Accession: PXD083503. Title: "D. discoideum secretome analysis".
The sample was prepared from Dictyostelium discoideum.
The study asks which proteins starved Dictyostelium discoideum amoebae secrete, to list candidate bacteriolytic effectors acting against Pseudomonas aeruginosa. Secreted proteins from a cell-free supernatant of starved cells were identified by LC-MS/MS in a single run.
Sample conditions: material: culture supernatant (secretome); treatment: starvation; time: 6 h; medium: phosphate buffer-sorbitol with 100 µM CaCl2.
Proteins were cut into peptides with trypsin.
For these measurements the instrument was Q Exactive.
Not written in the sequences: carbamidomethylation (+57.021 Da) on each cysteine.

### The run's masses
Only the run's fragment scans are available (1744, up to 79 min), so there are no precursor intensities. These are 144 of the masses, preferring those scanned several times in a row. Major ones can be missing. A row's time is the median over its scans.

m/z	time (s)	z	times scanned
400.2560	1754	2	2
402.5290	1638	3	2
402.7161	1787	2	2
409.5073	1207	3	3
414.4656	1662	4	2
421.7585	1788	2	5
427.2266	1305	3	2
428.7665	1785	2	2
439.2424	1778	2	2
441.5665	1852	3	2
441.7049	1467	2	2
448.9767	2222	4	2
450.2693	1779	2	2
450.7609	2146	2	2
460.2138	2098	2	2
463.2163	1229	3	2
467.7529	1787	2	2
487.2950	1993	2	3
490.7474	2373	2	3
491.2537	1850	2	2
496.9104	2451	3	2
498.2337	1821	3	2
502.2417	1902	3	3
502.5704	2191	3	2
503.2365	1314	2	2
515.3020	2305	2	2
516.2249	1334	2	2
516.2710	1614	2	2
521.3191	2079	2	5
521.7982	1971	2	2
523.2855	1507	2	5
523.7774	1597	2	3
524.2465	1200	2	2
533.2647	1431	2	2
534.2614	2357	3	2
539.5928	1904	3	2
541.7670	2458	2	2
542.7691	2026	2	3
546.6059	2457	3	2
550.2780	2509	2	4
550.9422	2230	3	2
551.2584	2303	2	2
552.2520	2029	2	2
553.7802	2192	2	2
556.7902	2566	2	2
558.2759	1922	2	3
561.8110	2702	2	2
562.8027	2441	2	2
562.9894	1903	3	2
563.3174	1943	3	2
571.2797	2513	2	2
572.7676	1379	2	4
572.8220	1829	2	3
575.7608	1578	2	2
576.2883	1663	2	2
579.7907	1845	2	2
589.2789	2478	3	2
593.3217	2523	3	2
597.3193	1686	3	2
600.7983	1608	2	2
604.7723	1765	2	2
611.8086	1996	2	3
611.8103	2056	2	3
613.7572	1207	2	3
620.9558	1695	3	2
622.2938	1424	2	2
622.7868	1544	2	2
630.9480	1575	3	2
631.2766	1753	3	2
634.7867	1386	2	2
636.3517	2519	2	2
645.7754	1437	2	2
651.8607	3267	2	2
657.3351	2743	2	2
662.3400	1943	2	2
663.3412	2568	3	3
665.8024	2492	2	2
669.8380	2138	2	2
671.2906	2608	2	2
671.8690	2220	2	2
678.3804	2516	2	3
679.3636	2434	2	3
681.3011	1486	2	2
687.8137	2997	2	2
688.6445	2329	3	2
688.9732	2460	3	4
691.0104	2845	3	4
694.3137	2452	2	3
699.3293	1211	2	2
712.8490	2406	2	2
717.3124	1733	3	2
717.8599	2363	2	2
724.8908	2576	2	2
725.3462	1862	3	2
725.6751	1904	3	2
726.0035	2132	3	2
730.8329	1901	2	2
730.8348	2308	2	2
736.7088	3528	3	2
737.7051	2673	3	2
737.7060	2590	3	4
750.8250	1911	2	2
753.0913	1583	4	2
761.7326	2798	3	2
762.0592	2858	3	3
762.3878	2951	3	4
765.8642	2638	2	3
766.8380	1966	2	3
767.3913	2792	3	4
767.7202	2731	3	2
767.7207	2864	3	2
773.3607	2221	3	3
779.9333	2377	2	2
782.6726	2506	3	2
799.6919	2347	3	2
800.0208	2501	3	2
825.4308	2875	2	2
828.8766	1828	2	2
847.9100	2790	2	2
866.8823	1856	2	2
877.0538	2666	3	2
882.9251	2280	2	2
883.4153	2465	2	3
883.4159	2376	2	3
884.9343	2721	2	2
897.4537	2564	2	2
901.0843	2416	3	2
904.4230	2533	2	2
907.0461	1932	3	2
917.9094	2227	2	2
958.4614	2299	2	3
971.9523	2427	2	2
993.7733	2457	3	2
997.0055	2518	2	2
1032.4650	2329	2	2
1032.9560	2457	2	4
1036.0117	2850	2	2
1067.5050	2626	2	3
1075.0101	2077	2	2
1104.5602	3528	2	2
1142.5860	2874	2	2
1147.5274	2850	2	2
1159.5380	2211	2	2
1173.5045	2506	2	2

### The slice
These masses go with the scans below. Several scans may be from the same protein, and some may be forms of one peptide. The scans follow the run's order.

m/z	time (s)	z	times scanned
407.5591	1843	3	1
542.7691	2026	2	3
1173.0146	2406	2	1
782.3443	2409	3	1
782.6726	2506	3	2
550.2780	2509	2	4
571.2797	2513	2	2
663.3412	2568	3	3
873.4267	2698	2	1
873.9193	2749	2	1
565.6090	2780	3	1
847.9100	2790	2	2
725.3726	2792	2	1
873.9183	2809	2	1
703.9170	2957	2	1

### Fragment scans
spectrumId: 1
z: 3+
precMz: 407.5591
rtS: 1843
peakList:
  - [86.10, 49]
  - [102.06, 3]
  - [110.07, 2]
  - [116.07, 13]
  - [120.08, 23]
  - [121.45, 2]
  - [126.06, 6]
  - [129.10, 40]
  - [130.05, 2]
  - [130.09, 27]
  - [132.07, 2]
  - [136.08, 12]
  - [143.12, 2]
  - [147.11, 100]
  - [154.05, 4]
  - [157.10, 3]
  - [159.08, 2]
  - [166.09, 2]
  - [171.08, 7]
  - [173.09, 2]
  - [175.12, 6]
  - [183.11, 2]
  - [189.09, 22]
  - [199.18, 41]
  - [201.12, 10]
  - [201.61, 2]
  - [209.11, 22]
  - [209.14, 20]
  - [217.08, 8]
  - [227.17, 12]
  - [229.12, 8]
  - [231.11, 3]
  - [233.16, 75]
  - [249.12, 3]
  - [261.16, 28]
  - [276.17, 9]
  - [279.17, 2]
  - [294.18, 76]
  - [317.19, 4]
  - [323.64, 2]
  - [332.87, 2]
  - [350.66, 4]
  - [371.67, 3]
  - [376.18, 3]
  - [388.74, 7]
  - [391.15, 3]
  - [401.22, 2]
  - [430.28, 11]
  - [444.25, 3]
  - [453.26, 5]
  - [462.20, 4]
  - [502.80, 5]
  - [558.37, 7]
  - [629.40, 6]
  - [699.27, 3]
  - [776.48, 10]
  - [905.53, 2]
Call: SEVEFAKLAAR
Assignment confidence: 0.99
Source protein: Dipeptidyl aminopeptidase (DDB_G0275693, Q95UC5)
Fragment matches: {"imm. L/I": 86.10, "imm. E": 102.06, "imm. F": 120.08, "y1": 175.12, "a2": 189.09, "b2": 217.08, "y3": 317.19, "int(VEF)": 376.18, "y7(2+)": 388.74, "y4": 430.28, "y8-H2O(2+)": 444.25, "y8(2+)": 453.26, "y9(2+)": 502.80, "y5": 558.37, "y6": 629.40, "y7": 776.48, "y8": 905.53}

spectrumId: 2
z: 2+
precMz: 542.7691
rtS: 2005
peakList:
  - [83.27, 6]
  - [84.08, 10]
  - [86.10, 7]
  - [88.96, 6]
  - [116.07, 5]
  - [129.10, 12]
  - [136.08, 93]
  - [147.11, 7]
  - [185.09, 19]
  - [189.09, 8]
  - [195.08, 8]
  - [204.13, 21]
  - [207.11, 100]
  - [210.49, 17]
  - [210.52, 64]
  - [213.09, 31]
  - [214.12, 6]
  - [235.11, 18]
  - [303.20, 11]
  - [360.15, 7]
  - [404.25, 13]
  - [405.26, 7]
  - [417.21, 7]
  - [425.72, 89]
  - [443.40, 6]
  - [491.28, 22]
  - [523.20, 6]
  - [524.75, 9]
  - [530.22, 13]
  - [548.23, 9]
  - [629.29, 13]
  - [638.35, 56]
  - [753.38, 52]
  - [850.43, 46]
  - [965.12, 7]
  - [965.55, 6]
Call: AYPDFSTVGK
Assignment confidence: 0.99
Source protein: Dipeptidyl aminopeptidase (DDB_G0275693, Q95UC5)
Fragment matches: {"imm. K-NH3": 84.08, "y1-H2O": 129.10, "imm. Y": 136.08, "y1": 147.11, "int(PD-CO)": 185.09, "int(ST)": 189.09, "y2": 204.13, "a2": 207.11, "int(PD)": 213.09, "b2": 235.11, "y3": 303.20, "int(PDF)": 360.15, "y4": 404.25, "y8(2+)": 425.72, "y5": 491.28, "int(PDFST)": 548.23, "y6": 638.35, "y7": 753.38, "y8": 850.43}

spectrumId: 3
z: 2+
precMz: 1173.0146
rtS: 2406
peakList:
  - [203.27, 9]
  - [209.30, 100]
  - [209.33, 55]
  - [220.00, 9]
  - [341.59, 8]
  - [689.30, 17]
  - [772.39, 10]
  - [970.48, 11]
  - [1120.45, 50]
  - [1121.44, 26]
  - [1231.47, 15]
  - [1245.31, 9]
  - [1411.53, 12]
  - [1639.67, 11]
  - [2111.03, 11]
Call: GTGEFLTVEYQPSCSPNCNGK
Assignment confidence: 0.60
Source protein: Dipeptidyl aminopeptidase (DDB_G0275693, Q95UC5), if the peptide is right
Fragment matches: {"y6": 689.30, "y10": 1120.45, "y11-NH3": 1231.47, "y14": 1639.67}

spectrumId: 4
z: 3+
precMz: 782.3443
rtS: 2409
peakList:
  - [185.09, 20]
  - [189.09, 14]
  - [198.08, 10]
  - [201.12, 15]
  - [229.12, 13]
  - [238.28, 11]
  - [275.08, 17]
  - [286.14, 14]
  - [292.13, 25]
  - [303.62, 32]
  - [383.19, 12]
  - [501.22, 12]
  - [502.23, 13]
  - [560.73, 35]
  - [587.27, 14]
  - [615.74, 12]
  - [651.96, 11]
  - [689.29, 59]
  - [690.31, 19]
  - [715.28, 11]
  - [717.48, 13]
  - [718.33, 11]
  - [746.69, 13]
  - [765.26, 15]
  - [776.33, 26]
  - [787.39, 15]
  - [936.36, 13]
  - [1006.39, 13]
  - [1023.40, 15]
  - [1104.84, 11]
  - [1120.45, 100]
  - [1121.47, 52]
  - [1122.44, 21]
Call: GTGEFLTVEYQPSCSPNCNGK
Assignment confidence: 0.90
Source protein: Dipeptidyl aminopeptidase (DDB_G0275693, Q95UC5)
Fragment matches: {"int(PS)": 185.09, "b3-H2O": 198.08, "int(TV)": 201.12, "int(VE)": 229.12, "int(NC)": 275.08, "int(YQ)": 292.13, "y10(2+)": 560.73, "b6-H2O": 587.27, "y6": 689.29, "y7": 776.33, "b8-H2O": 787.39, "y8": 936.36, "y9": 1023.40, "y10": 1120.45}

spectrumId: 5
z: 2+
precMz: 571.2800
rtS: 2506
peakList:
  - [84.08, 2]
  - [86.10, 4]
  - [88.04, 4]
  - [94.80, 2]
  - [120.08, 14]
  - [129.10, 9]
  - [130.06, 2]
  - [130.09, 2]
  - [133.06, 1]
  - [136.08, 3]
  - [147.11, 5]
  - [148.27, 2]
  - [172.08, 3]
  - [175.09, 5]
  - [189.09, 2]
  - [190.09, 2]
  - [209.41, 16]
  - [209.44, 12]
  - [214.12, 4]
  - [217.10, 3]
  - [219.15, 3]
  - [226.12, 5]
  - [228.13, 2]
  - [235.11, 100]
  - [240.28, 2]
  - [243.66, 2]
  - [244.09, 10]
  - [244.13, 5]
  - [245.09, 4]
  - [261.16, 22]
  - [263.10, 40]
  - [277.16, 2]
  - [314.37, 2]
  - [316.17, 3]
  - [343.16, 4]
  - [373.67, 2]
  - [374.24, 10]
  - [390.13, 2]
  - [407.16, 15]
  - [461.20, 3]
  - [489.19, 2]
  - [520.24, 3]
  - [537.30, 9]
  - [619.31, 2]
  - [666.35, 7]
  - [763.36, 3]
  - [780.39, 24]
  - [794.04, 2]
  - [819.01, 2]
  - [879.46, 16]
Call: DFVNEYLNK
Assignment confidence: 0.99
Source protein: Dipeptidyl aminopeptidase (DDB_G0275693, Q95UC5)
Fragment matches: {"imm. K-NH3": 84.08, "imm. L/I": 86.10, "a1": 88.04, "imm. F": 120.08, "y1-H2O": 129.10, "y1-NH3": 130.09, "imm. Y": 136.08, "y1": 147.11, "int(VN)": 214.12, "int(LN)": 228.13, "a2": 235.11, "int(NE)": 244.09, "y2-NH3": 244.13, "b2-H2O": 245.09, "y2": 261.16, "b2": 263.10, "int(YL)": 277.16, "int(VNE)": 343.16, "y3": 374.24, "int(NEY)": 407.16, "int(NEYL)": 520.24, "y4": 537.30, "y5": 666.35, "y6-NH3": 763.36, "y6": 780.39, "y7": 879.46}

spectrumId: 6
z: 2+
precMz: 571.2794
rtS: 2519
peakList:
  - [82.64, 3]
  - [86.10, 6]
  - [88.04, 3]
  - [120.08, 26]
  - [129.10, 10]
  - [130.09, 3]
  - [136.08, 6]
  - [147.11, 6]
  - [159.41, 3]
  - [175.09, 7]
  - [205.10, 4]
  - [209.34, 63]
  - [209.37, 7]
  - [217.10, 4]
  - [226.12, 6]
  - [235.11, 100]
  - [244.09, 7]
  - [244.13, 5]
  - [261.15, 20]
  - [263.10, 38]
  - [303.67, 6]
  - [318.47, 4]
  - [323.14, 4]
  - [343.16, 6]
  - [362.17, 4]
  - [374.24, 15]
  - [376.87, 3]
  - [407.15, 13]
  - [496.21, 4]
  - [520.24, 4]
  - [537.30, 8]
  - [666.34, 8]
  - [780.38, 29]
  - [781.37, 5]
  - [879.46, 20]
Same precursor as scan 5 and at about the same time. The peaks in common include that scan's b2, y1, y2, y3, y4, y5, y6 and y7.
Call: DFVNEYLNK
Assignment confidence: 0.99
Source protein: Dipeptidyl aminopeptidase (DDB_G0275693, Q95UC5)
Fragment matches: {"imm. L/I": 86.10, "a1": 88.04, "imm. F": 120.08, "y1-H2O": 129.10, "y1-NH3": 130.09, "imm. Y": 136.08, "y1": 147.11, "a2": 235.11, "int(NE)": 244.09, "y2-NH3": 244.13, "y2": 261.15, "b2": 263.10, "int(VNE)": 343.16, "b3": 362.17, "y3": 374.24, "int(NEY)": 407.15, "int(NEYL)": 520.24, "y4": 537.30, "y5": 666.34, "y6": 780.38, "y7": 879.46}

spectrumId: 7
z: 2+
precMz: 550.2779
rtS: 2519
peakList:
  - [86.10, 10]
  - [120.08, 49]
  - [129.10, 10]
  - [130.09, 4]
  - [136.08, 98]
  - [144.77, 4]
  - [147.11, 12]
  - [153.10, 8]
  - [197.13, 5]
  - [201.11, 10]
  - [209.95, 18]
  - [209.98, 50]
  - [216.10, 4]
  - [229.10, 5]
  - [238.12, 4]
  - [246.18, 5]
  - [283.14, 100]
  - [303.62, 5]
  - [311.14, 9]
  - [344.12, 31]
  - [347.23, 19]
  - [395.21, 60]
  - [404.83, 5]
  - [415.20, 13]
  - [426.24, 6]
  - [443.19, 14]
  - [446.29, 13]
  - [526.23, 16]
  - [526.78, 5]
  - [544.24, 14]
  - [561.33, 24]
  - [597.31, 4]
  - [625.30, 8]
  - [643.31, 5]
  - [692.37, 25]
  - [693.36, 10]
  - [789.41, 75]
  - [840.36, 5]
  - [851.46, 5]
Call: YFPMDVTVK
Assignment confidence: 0.99
Source protein: Dipeptidyl aminopeptidase (DDB_G0275693, Q95UC5)
Fragment matches: {"imm. F": 120.08, "y1-H2O": 129.10, "y1-NH3": 130.09, "imm. Y": 136.08, "y1": 147.11, "int(PM-CO)": 201.11, "int(PM)": 229.10, "y2": 246.18, "a2": 283.14, "b2": 311.14, "int(PMD)": 344.12, "y3": 347.23, "y7(2+)": 395.21, "int(PMDV)": 443.19, "y4": 446.29, "int(PMDVT)": 544.24, "y5": 561.33, "int(PMDVTV)": 643.31, "y6": 692.37, "y7": 789.41}

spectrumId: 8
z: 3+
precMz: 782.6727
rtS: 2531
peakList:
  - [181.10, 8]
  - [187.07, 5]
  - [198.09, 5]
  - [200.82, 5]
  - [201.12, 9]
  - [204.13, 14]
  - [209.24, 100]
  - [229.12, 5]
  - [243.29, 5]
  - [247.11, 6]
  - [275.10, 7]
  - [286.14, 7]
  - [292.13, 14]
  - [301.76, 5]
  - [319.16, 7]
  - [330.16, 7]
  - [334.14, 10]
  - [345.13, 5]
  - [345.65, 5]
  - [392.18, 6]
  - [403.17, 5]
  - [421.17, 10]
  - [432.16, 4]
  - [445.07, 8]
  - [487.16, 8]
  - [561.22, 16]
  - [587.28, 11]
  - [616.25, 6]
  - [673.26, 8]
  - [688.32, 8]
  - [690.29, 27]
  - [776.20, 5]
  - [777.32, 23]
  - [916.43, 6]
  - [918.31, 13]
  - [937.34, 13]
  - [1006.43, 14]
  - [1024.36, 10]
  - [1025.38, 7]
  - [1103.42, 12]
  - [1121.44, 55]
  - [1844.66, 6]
Compared with scan 4, the neutral mass is about 0.99 Da heavier. Moved by the same mass, divided by the ion's charge: scan 4's y6 to 690.29, y7 to 777.32, y8 to 937.34, y10 to 1121.44, y10(2+) to 561.22.
Call: GTGEFLTVEYQPSCSPNCN[Deamidated]GK
Assignment confidence: 0.90
Source protein: Dipeptidyl aminopeptidase (DDB_G0275693, Q95UC5)
Fragment matches: {"int(GE)": 187.07, "b3-H2O": 198.09, "int(TV)": 201.12, "y2": 204.13, "int(VE)": 229.12, "int(YQ)": 292.13, "y3": 319.16, "int(GEF)": 334.14, "y6(2+)": 345.65, "int(EYQ)": 421.17, "int(PNCN[Deamidated])": 487.16, "y10(2+)": 561.22, "b6-H2O": 587.28, "y6-NH3": 673.26, "y6": 690.29, "y7": 777.32, "y8": 937.34, "y10-H2O": 1103.42, "y10": 1121.44}

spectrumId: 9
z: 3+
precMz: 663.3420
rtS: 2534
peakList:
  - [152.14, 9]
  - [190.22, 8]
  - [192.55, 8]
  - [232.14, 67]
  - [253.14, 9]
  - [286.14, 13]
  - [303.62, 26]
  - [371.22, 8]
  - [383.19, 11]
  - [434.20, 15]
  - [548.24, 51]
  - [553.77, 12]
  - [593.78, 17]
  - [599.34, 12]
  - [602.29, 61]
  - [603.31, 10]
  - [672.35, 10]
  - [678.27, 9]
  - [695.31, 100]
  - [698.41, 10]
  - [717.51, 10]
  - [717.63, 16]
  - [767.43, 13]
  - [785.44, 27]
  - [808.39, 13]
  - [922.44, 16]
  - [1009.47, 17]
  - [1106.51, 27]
Call: LKELDVSPPSNLFNSN[Deamidated]GR
Assignment confidence: 0.99
Source protein: Dipeptidyl aminopeptidase (DDB_G0275693, Q95UC5)
Fragment matches: {"y2": 232.14, "y4": 434.20, "y5": 548.24, "y10(2+)": 553.77, "y11-NH3(2+)": 593.78, "b5": 599.34, "y11(2+)": 602.29, "y6": 695.31, "b6": 698.41, "b7-H2O": 767.43, "b7": 785.44, "y7": 808.39, "y8": 922.44, "y9": 1009.47, "y10": 1106.51}

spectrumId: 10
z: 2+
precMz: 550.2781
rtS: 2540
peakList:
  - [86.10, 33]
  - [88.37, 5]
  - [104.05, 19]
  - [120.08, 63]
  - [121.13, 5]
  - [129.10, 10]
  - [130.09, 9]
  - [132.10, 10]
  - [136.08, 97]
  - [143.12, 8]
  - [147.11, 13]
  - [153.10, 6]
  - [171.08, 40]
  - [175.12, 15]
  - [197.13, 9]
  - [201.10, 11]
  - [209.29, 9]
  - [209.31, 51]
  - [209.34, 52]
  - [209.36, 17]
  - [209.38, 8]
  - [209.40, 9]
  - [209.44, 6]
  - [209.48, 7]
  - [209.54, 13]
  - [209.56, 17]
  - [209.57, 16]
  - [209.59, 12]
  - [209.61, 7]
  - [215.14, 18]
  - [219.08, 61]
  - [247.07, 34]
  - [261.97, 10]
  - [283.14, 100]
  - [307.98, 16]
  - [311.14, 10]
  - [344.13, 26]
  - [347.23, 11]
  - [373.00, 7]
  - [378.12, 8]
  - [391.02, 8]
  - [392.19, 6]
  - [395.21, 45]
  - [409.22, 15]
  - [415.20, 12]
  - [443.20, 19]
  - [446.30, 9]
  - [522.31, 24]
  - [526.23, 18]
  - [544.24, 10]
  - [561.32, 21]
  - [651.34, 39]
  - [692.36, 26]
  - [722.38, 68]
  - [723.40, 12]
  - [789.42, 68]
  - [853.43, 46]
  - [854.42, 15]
Same precursor as scan 7 and at about the same time. Shared peaks include that scan's b2, y1, y3, y4, y5, y6, y7 and y7(2+).
Call: YFPMDVTVK
Assignment confidence: 0.99
Source protein: Dipeptidyl aminopeptidase (DDB_G0275693, Q95UC5)
Fragment matches: {"imm. M": 104.05, "imm. F": 120.08, "y1-H2O": 129.10, "y1-NH3": 130.09, "imm. Y": 136.08, "y1": 147.11, "y4-NH3(2+)": 215.14, "a2": 283.14, "b2": 311.14, "int(PMD)": 344.13, "y3": 347.23, "y7(2+)": 395.21, "int(PMDV)": 443.20, "y4": 446.30, "int(PMDVT)": 544.24, "y5": 561.32, "y6": 692.36, "y7": 789.42}
Likely interfering peptide: DMMAEIYAR, 2+, precursor 550.25. Ions: y1 175.12, b2 247.07, b3 378.12, y3 409.22, y4 522.31, y5 651.34, y6 722.38, y7 853.43

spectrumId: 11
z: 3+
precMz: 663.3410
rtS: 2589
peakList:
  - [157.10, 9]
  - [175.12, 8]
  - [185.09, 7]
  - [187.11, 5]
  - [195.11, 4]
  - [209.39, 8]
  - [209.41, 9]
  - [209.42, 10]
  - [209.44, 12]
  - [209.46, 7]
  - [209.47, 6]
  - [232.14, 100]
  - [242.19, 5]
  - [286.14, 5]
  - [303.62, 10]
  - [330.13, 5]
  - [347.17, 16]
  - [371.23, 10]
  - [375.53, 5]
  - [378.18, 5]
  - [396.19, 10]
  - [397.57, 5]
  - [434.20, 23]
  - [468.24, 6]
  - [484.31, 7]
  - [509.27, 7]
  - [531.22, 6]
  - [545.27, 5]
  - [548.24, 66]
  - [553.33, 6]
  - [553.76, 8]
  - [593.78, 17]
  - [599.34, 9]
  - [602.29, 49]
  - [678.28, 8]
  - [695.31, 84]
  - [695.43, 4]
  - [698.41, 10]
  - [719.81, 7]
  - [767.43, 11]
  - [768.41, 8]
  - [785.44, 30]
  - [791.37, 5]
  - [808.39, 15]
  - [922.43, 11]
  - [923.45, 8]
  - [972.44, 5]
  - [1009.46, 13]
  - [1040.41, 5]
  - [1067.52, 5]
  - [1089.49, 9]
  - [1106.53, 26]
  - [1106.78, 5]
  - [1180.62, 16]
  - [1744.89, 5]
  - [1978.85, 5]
The same precursor as scan 9. The peaks in common include that scan's y5, y6, y7, y8, y9, y10, y10(2+) and y11(2+).
Call: LKELDVSPPSNLFNSN[Deamidated]GR
Assignment confidence: 0.99
Source protein: Dipeptidyl aminopeptidase (DDB_G0275693, Q95UC5)
Fragment matches: {"int(SP-CO)": 157.10, "y1": 175.12, "int(SP)": 185.09, "int(VS)": 187.11, "int(PP)": 195.11, "y2": 232.14, "b2": 242.19, "y3": 347.17, "b3": 371.23, "y7-NH3(2+)": 396.19, "y4": 434.20, "b4": 484.31, "int(PPSNL)": 509.27, "y5-NH3": 531.22, "y5": 548.24, "y10(2+)": 553.76, "y11-NH3(2+)": 593.78, "b5": 599.34, "y11(2+)": 602.29, "y6-NH3": 678.28, "y6": 695.31, "b6": 698.41, "b7-H2O": 767.43, "b7-NH3": 768.41, "b7": 785.44, "y7-NH3": 791.37, "y7": 808.39, "y8": 922.43, "y9": 1009.46, "y10-NH3": 1089.49, "y10": 1106.53, "b11": 1180.62}

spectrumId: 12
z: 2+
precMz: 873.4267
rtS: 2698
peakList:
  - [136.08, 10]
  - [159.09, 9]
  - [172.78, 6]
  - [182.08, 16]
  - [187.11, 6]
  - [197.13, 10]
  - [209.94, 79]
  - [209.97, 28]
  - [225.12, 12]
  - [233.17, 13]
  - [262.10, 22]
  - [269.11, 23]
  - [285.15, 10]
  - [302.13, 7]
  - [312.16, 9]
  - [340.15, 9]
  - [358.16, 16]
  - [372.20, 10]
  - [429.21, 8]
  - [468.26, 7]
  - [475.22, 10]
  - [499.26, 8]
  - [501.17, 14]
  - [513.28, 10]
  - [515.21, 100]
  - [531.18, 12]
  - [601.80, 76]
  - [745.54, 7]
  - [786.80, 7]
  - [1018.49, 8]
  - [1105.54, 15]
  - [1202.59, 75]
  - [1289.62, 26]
Call: ELDVSPPSNLFNSNGR
Assignment confidence: 0.90
Source protein: Dipeptidyl aminopeptidase (DDB_G0275693, Q95UC5)
Fragment matches: {"b2-H2O": 225.12, "int(DVS)": 302.13, "b3-H2O": 340.15, "b3": 358.16, "y11(2+)": 601.80, "y10": 1105.54, "y11": 1202.59, "y12": 1289.62}

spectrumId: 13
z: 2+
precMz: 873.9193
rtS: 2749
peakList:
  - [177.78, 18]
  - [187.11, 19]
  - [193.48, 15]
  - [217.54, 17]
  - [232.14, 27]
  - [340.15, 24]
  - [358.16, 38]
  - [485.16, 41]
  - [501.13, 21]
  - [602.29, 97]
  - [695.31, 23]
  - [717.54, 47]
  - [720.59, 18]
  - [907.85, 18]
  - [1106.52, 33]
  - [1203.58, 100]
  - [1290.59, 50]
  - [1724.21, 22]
Compared with scan 12, this peptide measures about 0.99 Da heavier. The peaks in common include that scan's b3. Moved by the same mass, divided by the ion's charge: that scan's y10 to 1106.52, y11 to 1203.58, y11(2+) to 602.29, y12 to 1290.59.
Call: ELDVSPPSNLFNSN[Deamidated]GR
Assignment confidence: 0.85
Next best: ELDVSPPSNLFN[Deamidated]SNGR, probability 0.05
Source protein: Dipeptidyl aminopeptidase (DDB_G0275693, Q95UC5)
Fragment matches for the first candidate: {"int(VS)": 187.11, "y2": 232.14, "b3-H2O": 340.15, "b3": 358.16, "y11(2+)": 602.29, "y6": 695.31, "y10": 1106.52, "y11": 1203.58, "y12": 1290.59}

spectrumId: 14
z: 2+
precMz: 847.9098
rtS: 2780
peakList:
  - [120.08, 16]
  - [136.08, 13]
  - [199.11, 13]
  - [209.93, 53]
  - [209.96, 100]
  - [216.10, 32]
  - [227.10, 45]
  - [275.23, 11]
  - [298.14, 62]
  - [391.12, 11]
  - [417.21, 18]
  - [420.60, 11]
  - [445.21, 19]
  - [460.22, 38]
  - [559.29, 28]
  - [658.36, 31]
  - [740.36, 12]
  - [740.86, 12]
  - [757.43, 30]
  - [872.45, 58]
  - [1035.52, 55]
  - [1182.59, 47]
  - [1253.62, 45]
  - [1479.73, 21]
Call: TNPEAFYDVVVGNNR
Assignment confidence: 0.99
Source protein: Dipeptidyl aminopeptidase (DDB_G0275693, Q95UC5)
Fragment matches: {"imm. F": 120.08, "imm. Y": 136.08, "int(PE-CO)": 199.11, "b2": 216.10, "int(PE)": 227.10, "int(PEA)": 298.14, "int(PEAF)": 445.21, "y4": 460.22, "y5": 559.29, "y6": 658.36, "y13(2+)": 740.36, "y13(2+) isotope": 740.86, "y7": 757.43, "y8": 872.45, "y9": 1035.52, "y10": 1182.59, "y11": 1253.62, "y13": 1479.73}

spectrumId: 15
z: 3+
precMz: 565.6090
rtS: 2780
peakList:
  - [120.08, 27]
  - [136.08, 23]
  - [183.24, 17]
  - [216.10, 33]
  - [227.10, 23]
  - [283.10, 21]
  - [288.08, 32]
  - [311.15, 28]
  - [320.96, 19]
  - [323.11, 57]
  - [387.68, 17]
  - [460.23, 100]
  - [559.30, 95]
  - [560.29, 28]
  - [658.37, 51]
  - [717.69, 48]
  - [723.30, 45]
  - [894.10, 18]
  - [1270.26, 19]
Same neutral mass as scan 14, in a different charge state and at about the same time. The peaks in common include that scan's b2, y4, y5 and y6.
Call: TNPEAFYDVVVGNNR
Assignment confidence: 0.90
Source protein: Dipeptidyl aminopeptidase (DDB_G0275693, Q95UC5)
Fragment matches: {"imm. F": 120.08, "imm. Y": 136.08, "b2": 216.10, "int(PE)": 227.10, "y4": 460.23, "y5": 559.30, "y6": 658.37, "int(PEAFYD)": 723.30}

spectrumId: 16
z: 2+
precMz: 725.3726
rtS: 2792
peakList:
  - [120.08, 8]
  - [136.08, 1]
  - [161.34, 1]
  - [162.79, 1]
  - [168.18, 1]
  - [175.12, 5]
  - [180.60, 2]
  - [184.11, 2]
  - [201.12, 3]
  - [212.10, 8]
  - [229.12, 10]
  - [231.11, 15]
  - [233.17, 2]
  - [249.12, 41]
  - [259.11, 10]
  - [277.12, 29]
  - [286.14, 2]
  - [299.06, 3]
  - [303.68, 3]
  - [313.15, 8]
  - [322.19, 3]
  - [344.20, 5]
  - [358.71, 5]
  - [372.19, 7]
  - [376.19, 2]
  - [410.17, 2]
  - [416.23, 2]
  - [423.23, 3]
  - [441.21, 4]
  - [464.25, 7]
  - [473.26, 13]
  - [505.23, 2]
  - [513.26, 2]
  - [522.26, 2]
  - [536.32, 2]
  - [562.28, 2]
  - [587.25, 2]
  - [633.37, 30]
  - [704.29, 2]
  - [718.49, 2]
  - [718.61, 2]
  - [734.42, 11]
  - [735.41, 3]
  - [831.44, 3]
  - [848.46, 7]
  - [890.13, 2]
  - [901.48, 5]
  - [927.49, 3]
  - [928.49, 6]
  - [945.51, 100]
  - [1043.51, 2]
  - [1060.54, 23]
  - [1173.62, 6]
Call: EFIDPNTPITFR
Assignment confidence: 0.99
Source protein: Dipeptidyl aminopeptidase (DDB_G0275693, Q95UC5)
Fragment matches: {"imm. F": 120.08, "y1": 175.12, "int(PN-CO)": 184.11, "int(ID-CO)": 201.12, "int(PN)": 212.10, "int(ID)": 229.12, "a2": 249.12, "b2-H2O": 259.11, "b2": 277.12, "int(PNT)": 313.15, "y2": 322.19, "y6-H2O(2+)": 358.71, "b3-H2O": 372.19, "int(FID)": 376.19, "y3": 423.23, "y8-H2O(2+)": 464.25, "y8(2+)": 473.26, "b4": 505.23, "y9-NH3(2+)": 522.26, "y4": 536.32, "y5": 633.37, "y6": 734.42, "y7-NH3": 831.44, "y7": 848.46, "y8-NH3": 928.49, "y8": 945.51, "y9-NH3": 1043.51, "y9": 1060.54, "y10": 1173.62}

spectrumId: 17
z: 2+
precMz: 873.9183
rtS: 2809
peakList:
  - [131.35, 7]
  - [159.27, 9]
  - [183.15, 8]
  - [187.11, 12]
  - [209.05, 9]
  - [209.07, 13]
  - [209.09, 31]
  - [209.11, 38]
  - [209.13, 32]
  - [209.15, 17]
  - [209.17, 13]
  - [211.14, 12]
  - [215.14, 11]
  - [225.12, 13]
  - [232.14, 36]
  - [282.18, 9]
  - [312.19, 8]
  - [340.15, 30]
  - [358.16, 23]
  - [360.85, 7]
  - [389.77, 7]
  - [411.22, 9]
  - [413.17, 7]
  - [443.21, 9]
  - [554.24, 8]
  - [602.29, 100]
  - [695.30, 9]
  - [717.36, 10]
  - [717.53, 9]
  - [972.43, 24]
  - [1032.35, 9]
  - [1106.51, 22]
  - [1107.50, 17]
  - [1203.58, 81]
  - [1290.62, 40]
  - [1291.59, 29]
The same precursor as scan 13. The peaks in common include that scan's b3, y2, y6, y10, y11, y11(2+) and y12.
Call: ELDVSPPSNLFNSN[Deamidated]GR
Assignment confidence: 0.90
Source protein: Dipeptidyl aminopeptidase (DDB_G0275693, Q95UC5)
Fragment matches: {"int(VS)": 187.11, "a2": 215.14, "b2-H2O": 225.12, "y2": 232.14, "b3-H2O": 340.15, "b3": 358.16, "y11(2+)": 602.29, "y6": 695.30, "y10": 1106.51, "y11": 1203.58, "y12": 1290.62}

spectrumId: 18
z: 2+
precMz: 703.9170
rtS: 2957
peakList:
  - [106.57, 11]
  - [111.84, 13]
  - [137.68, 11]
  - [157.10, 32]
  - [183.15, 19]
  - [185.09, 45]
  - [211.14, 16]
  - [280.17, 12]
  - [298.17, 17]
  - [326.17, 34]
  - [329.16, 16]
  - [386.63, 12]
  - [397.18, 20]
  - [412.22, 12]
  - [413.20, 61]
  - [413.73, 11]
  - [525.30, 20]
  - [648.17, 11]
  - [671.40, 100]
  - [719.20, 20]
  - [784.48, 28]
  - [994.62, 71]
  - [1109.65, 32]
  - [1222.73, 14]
Call: SPIDPIIPSNLLK
Assignment confidence: 0.90
Source protein: Dipeptidyl aminopeptidase (DDB_G0275693, Q95UC5)
Fragment matches: {"a2": 157.10, "int(PI-CO)": 183.15, "b2": 185.09, "int(PI)": 211.14, "b3": 298.17, "int(PID)": 326.17, "int(IPSN)": 412.22, "b4": 413.20, "int(PSNLL)": 525.30, "y6": 671.40, "y7": 784.48, "y9": 994.62, "y10": 1109.65, "y11": 1222.73}

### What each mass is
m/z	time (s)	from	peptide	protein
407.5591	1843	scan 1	SEVEFAKLAAR	Dipeptidyl aminopeptidase (Q95UC5)
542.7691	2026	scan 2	AYPDFSTVGK	Dipeptidyl aminopeptidase (Q95UC5)
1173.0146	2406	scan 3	GTGEFLTVEYQPSCSPNCNGK (uncertain)	Dipeptidyl aminopeptidase (Q95UC5), if the peptide is right
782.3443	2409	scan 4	GTGEFLTVEYQPSCSPNCNGK	Dipeptidyl aminopeptidase (Q95UC5)
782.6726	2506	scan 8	GTGEFLTVEYQPSCSPNCN[Deamidated]GK	Dipeptidyl aminopeptidase (Q95UC5)
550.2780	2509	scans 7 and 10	YFPMDVTVK	Dipeptidyl aminopeptidase (Q95UC5)
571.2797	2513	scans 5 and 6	DFVNEYLNK	Dipeptidyl aminopeptidase (Q95UC5)
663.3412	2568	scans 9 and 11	LKELDVSPPSNLFNSN[Deamidated]GR	Dipeptidyl aminopeptidase (Q95UC5)
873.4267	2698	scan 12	ELDVSPPSNLFNSNGR	Dipeptidyl aminopeptidase (Q95UC5)
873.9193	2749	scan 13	ELDVSPPSNLFNSN[Deamidated]GR (site uncertain)	Dipeptidyl aminopeptidase (Q95UC5)
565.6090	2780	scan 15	TNPEAFYDVVVGNNR	Dipeptidyl aminopeptidase (Q95UC5)
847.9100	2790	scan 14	TNPEAFYDVVVGNNR	Dipeptidyl aminopeptidase (Q95UC5)
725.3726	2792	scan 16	EFIDPNTPITFR	Dipeptidyl aminopeptidase (Q95UC5)
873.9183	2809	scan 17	ELDVSPPSNLFNSN[Deamidated]GR	Dipeptidyl aminopeptidase (Q95UC5)
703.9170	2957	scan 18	SPIDPIIPSNLLK	Dipeptidyl aminopeptidase (Q95UC5)

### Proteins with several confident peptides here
- Scans 1, 2, 4, 5, 6, 7, 8, 9, 10, 11, 12, 13, 14, 15, 16, 17 and 18: 10 peptides of Dipeptidyl aminopeptidase (DDB_G0275693, Q95UC5). These scans cover residues 40-51, 152-164, 205-234, 440-450, 553-589 and 644-658 of its 700 residues. Scan 3 may belong here too.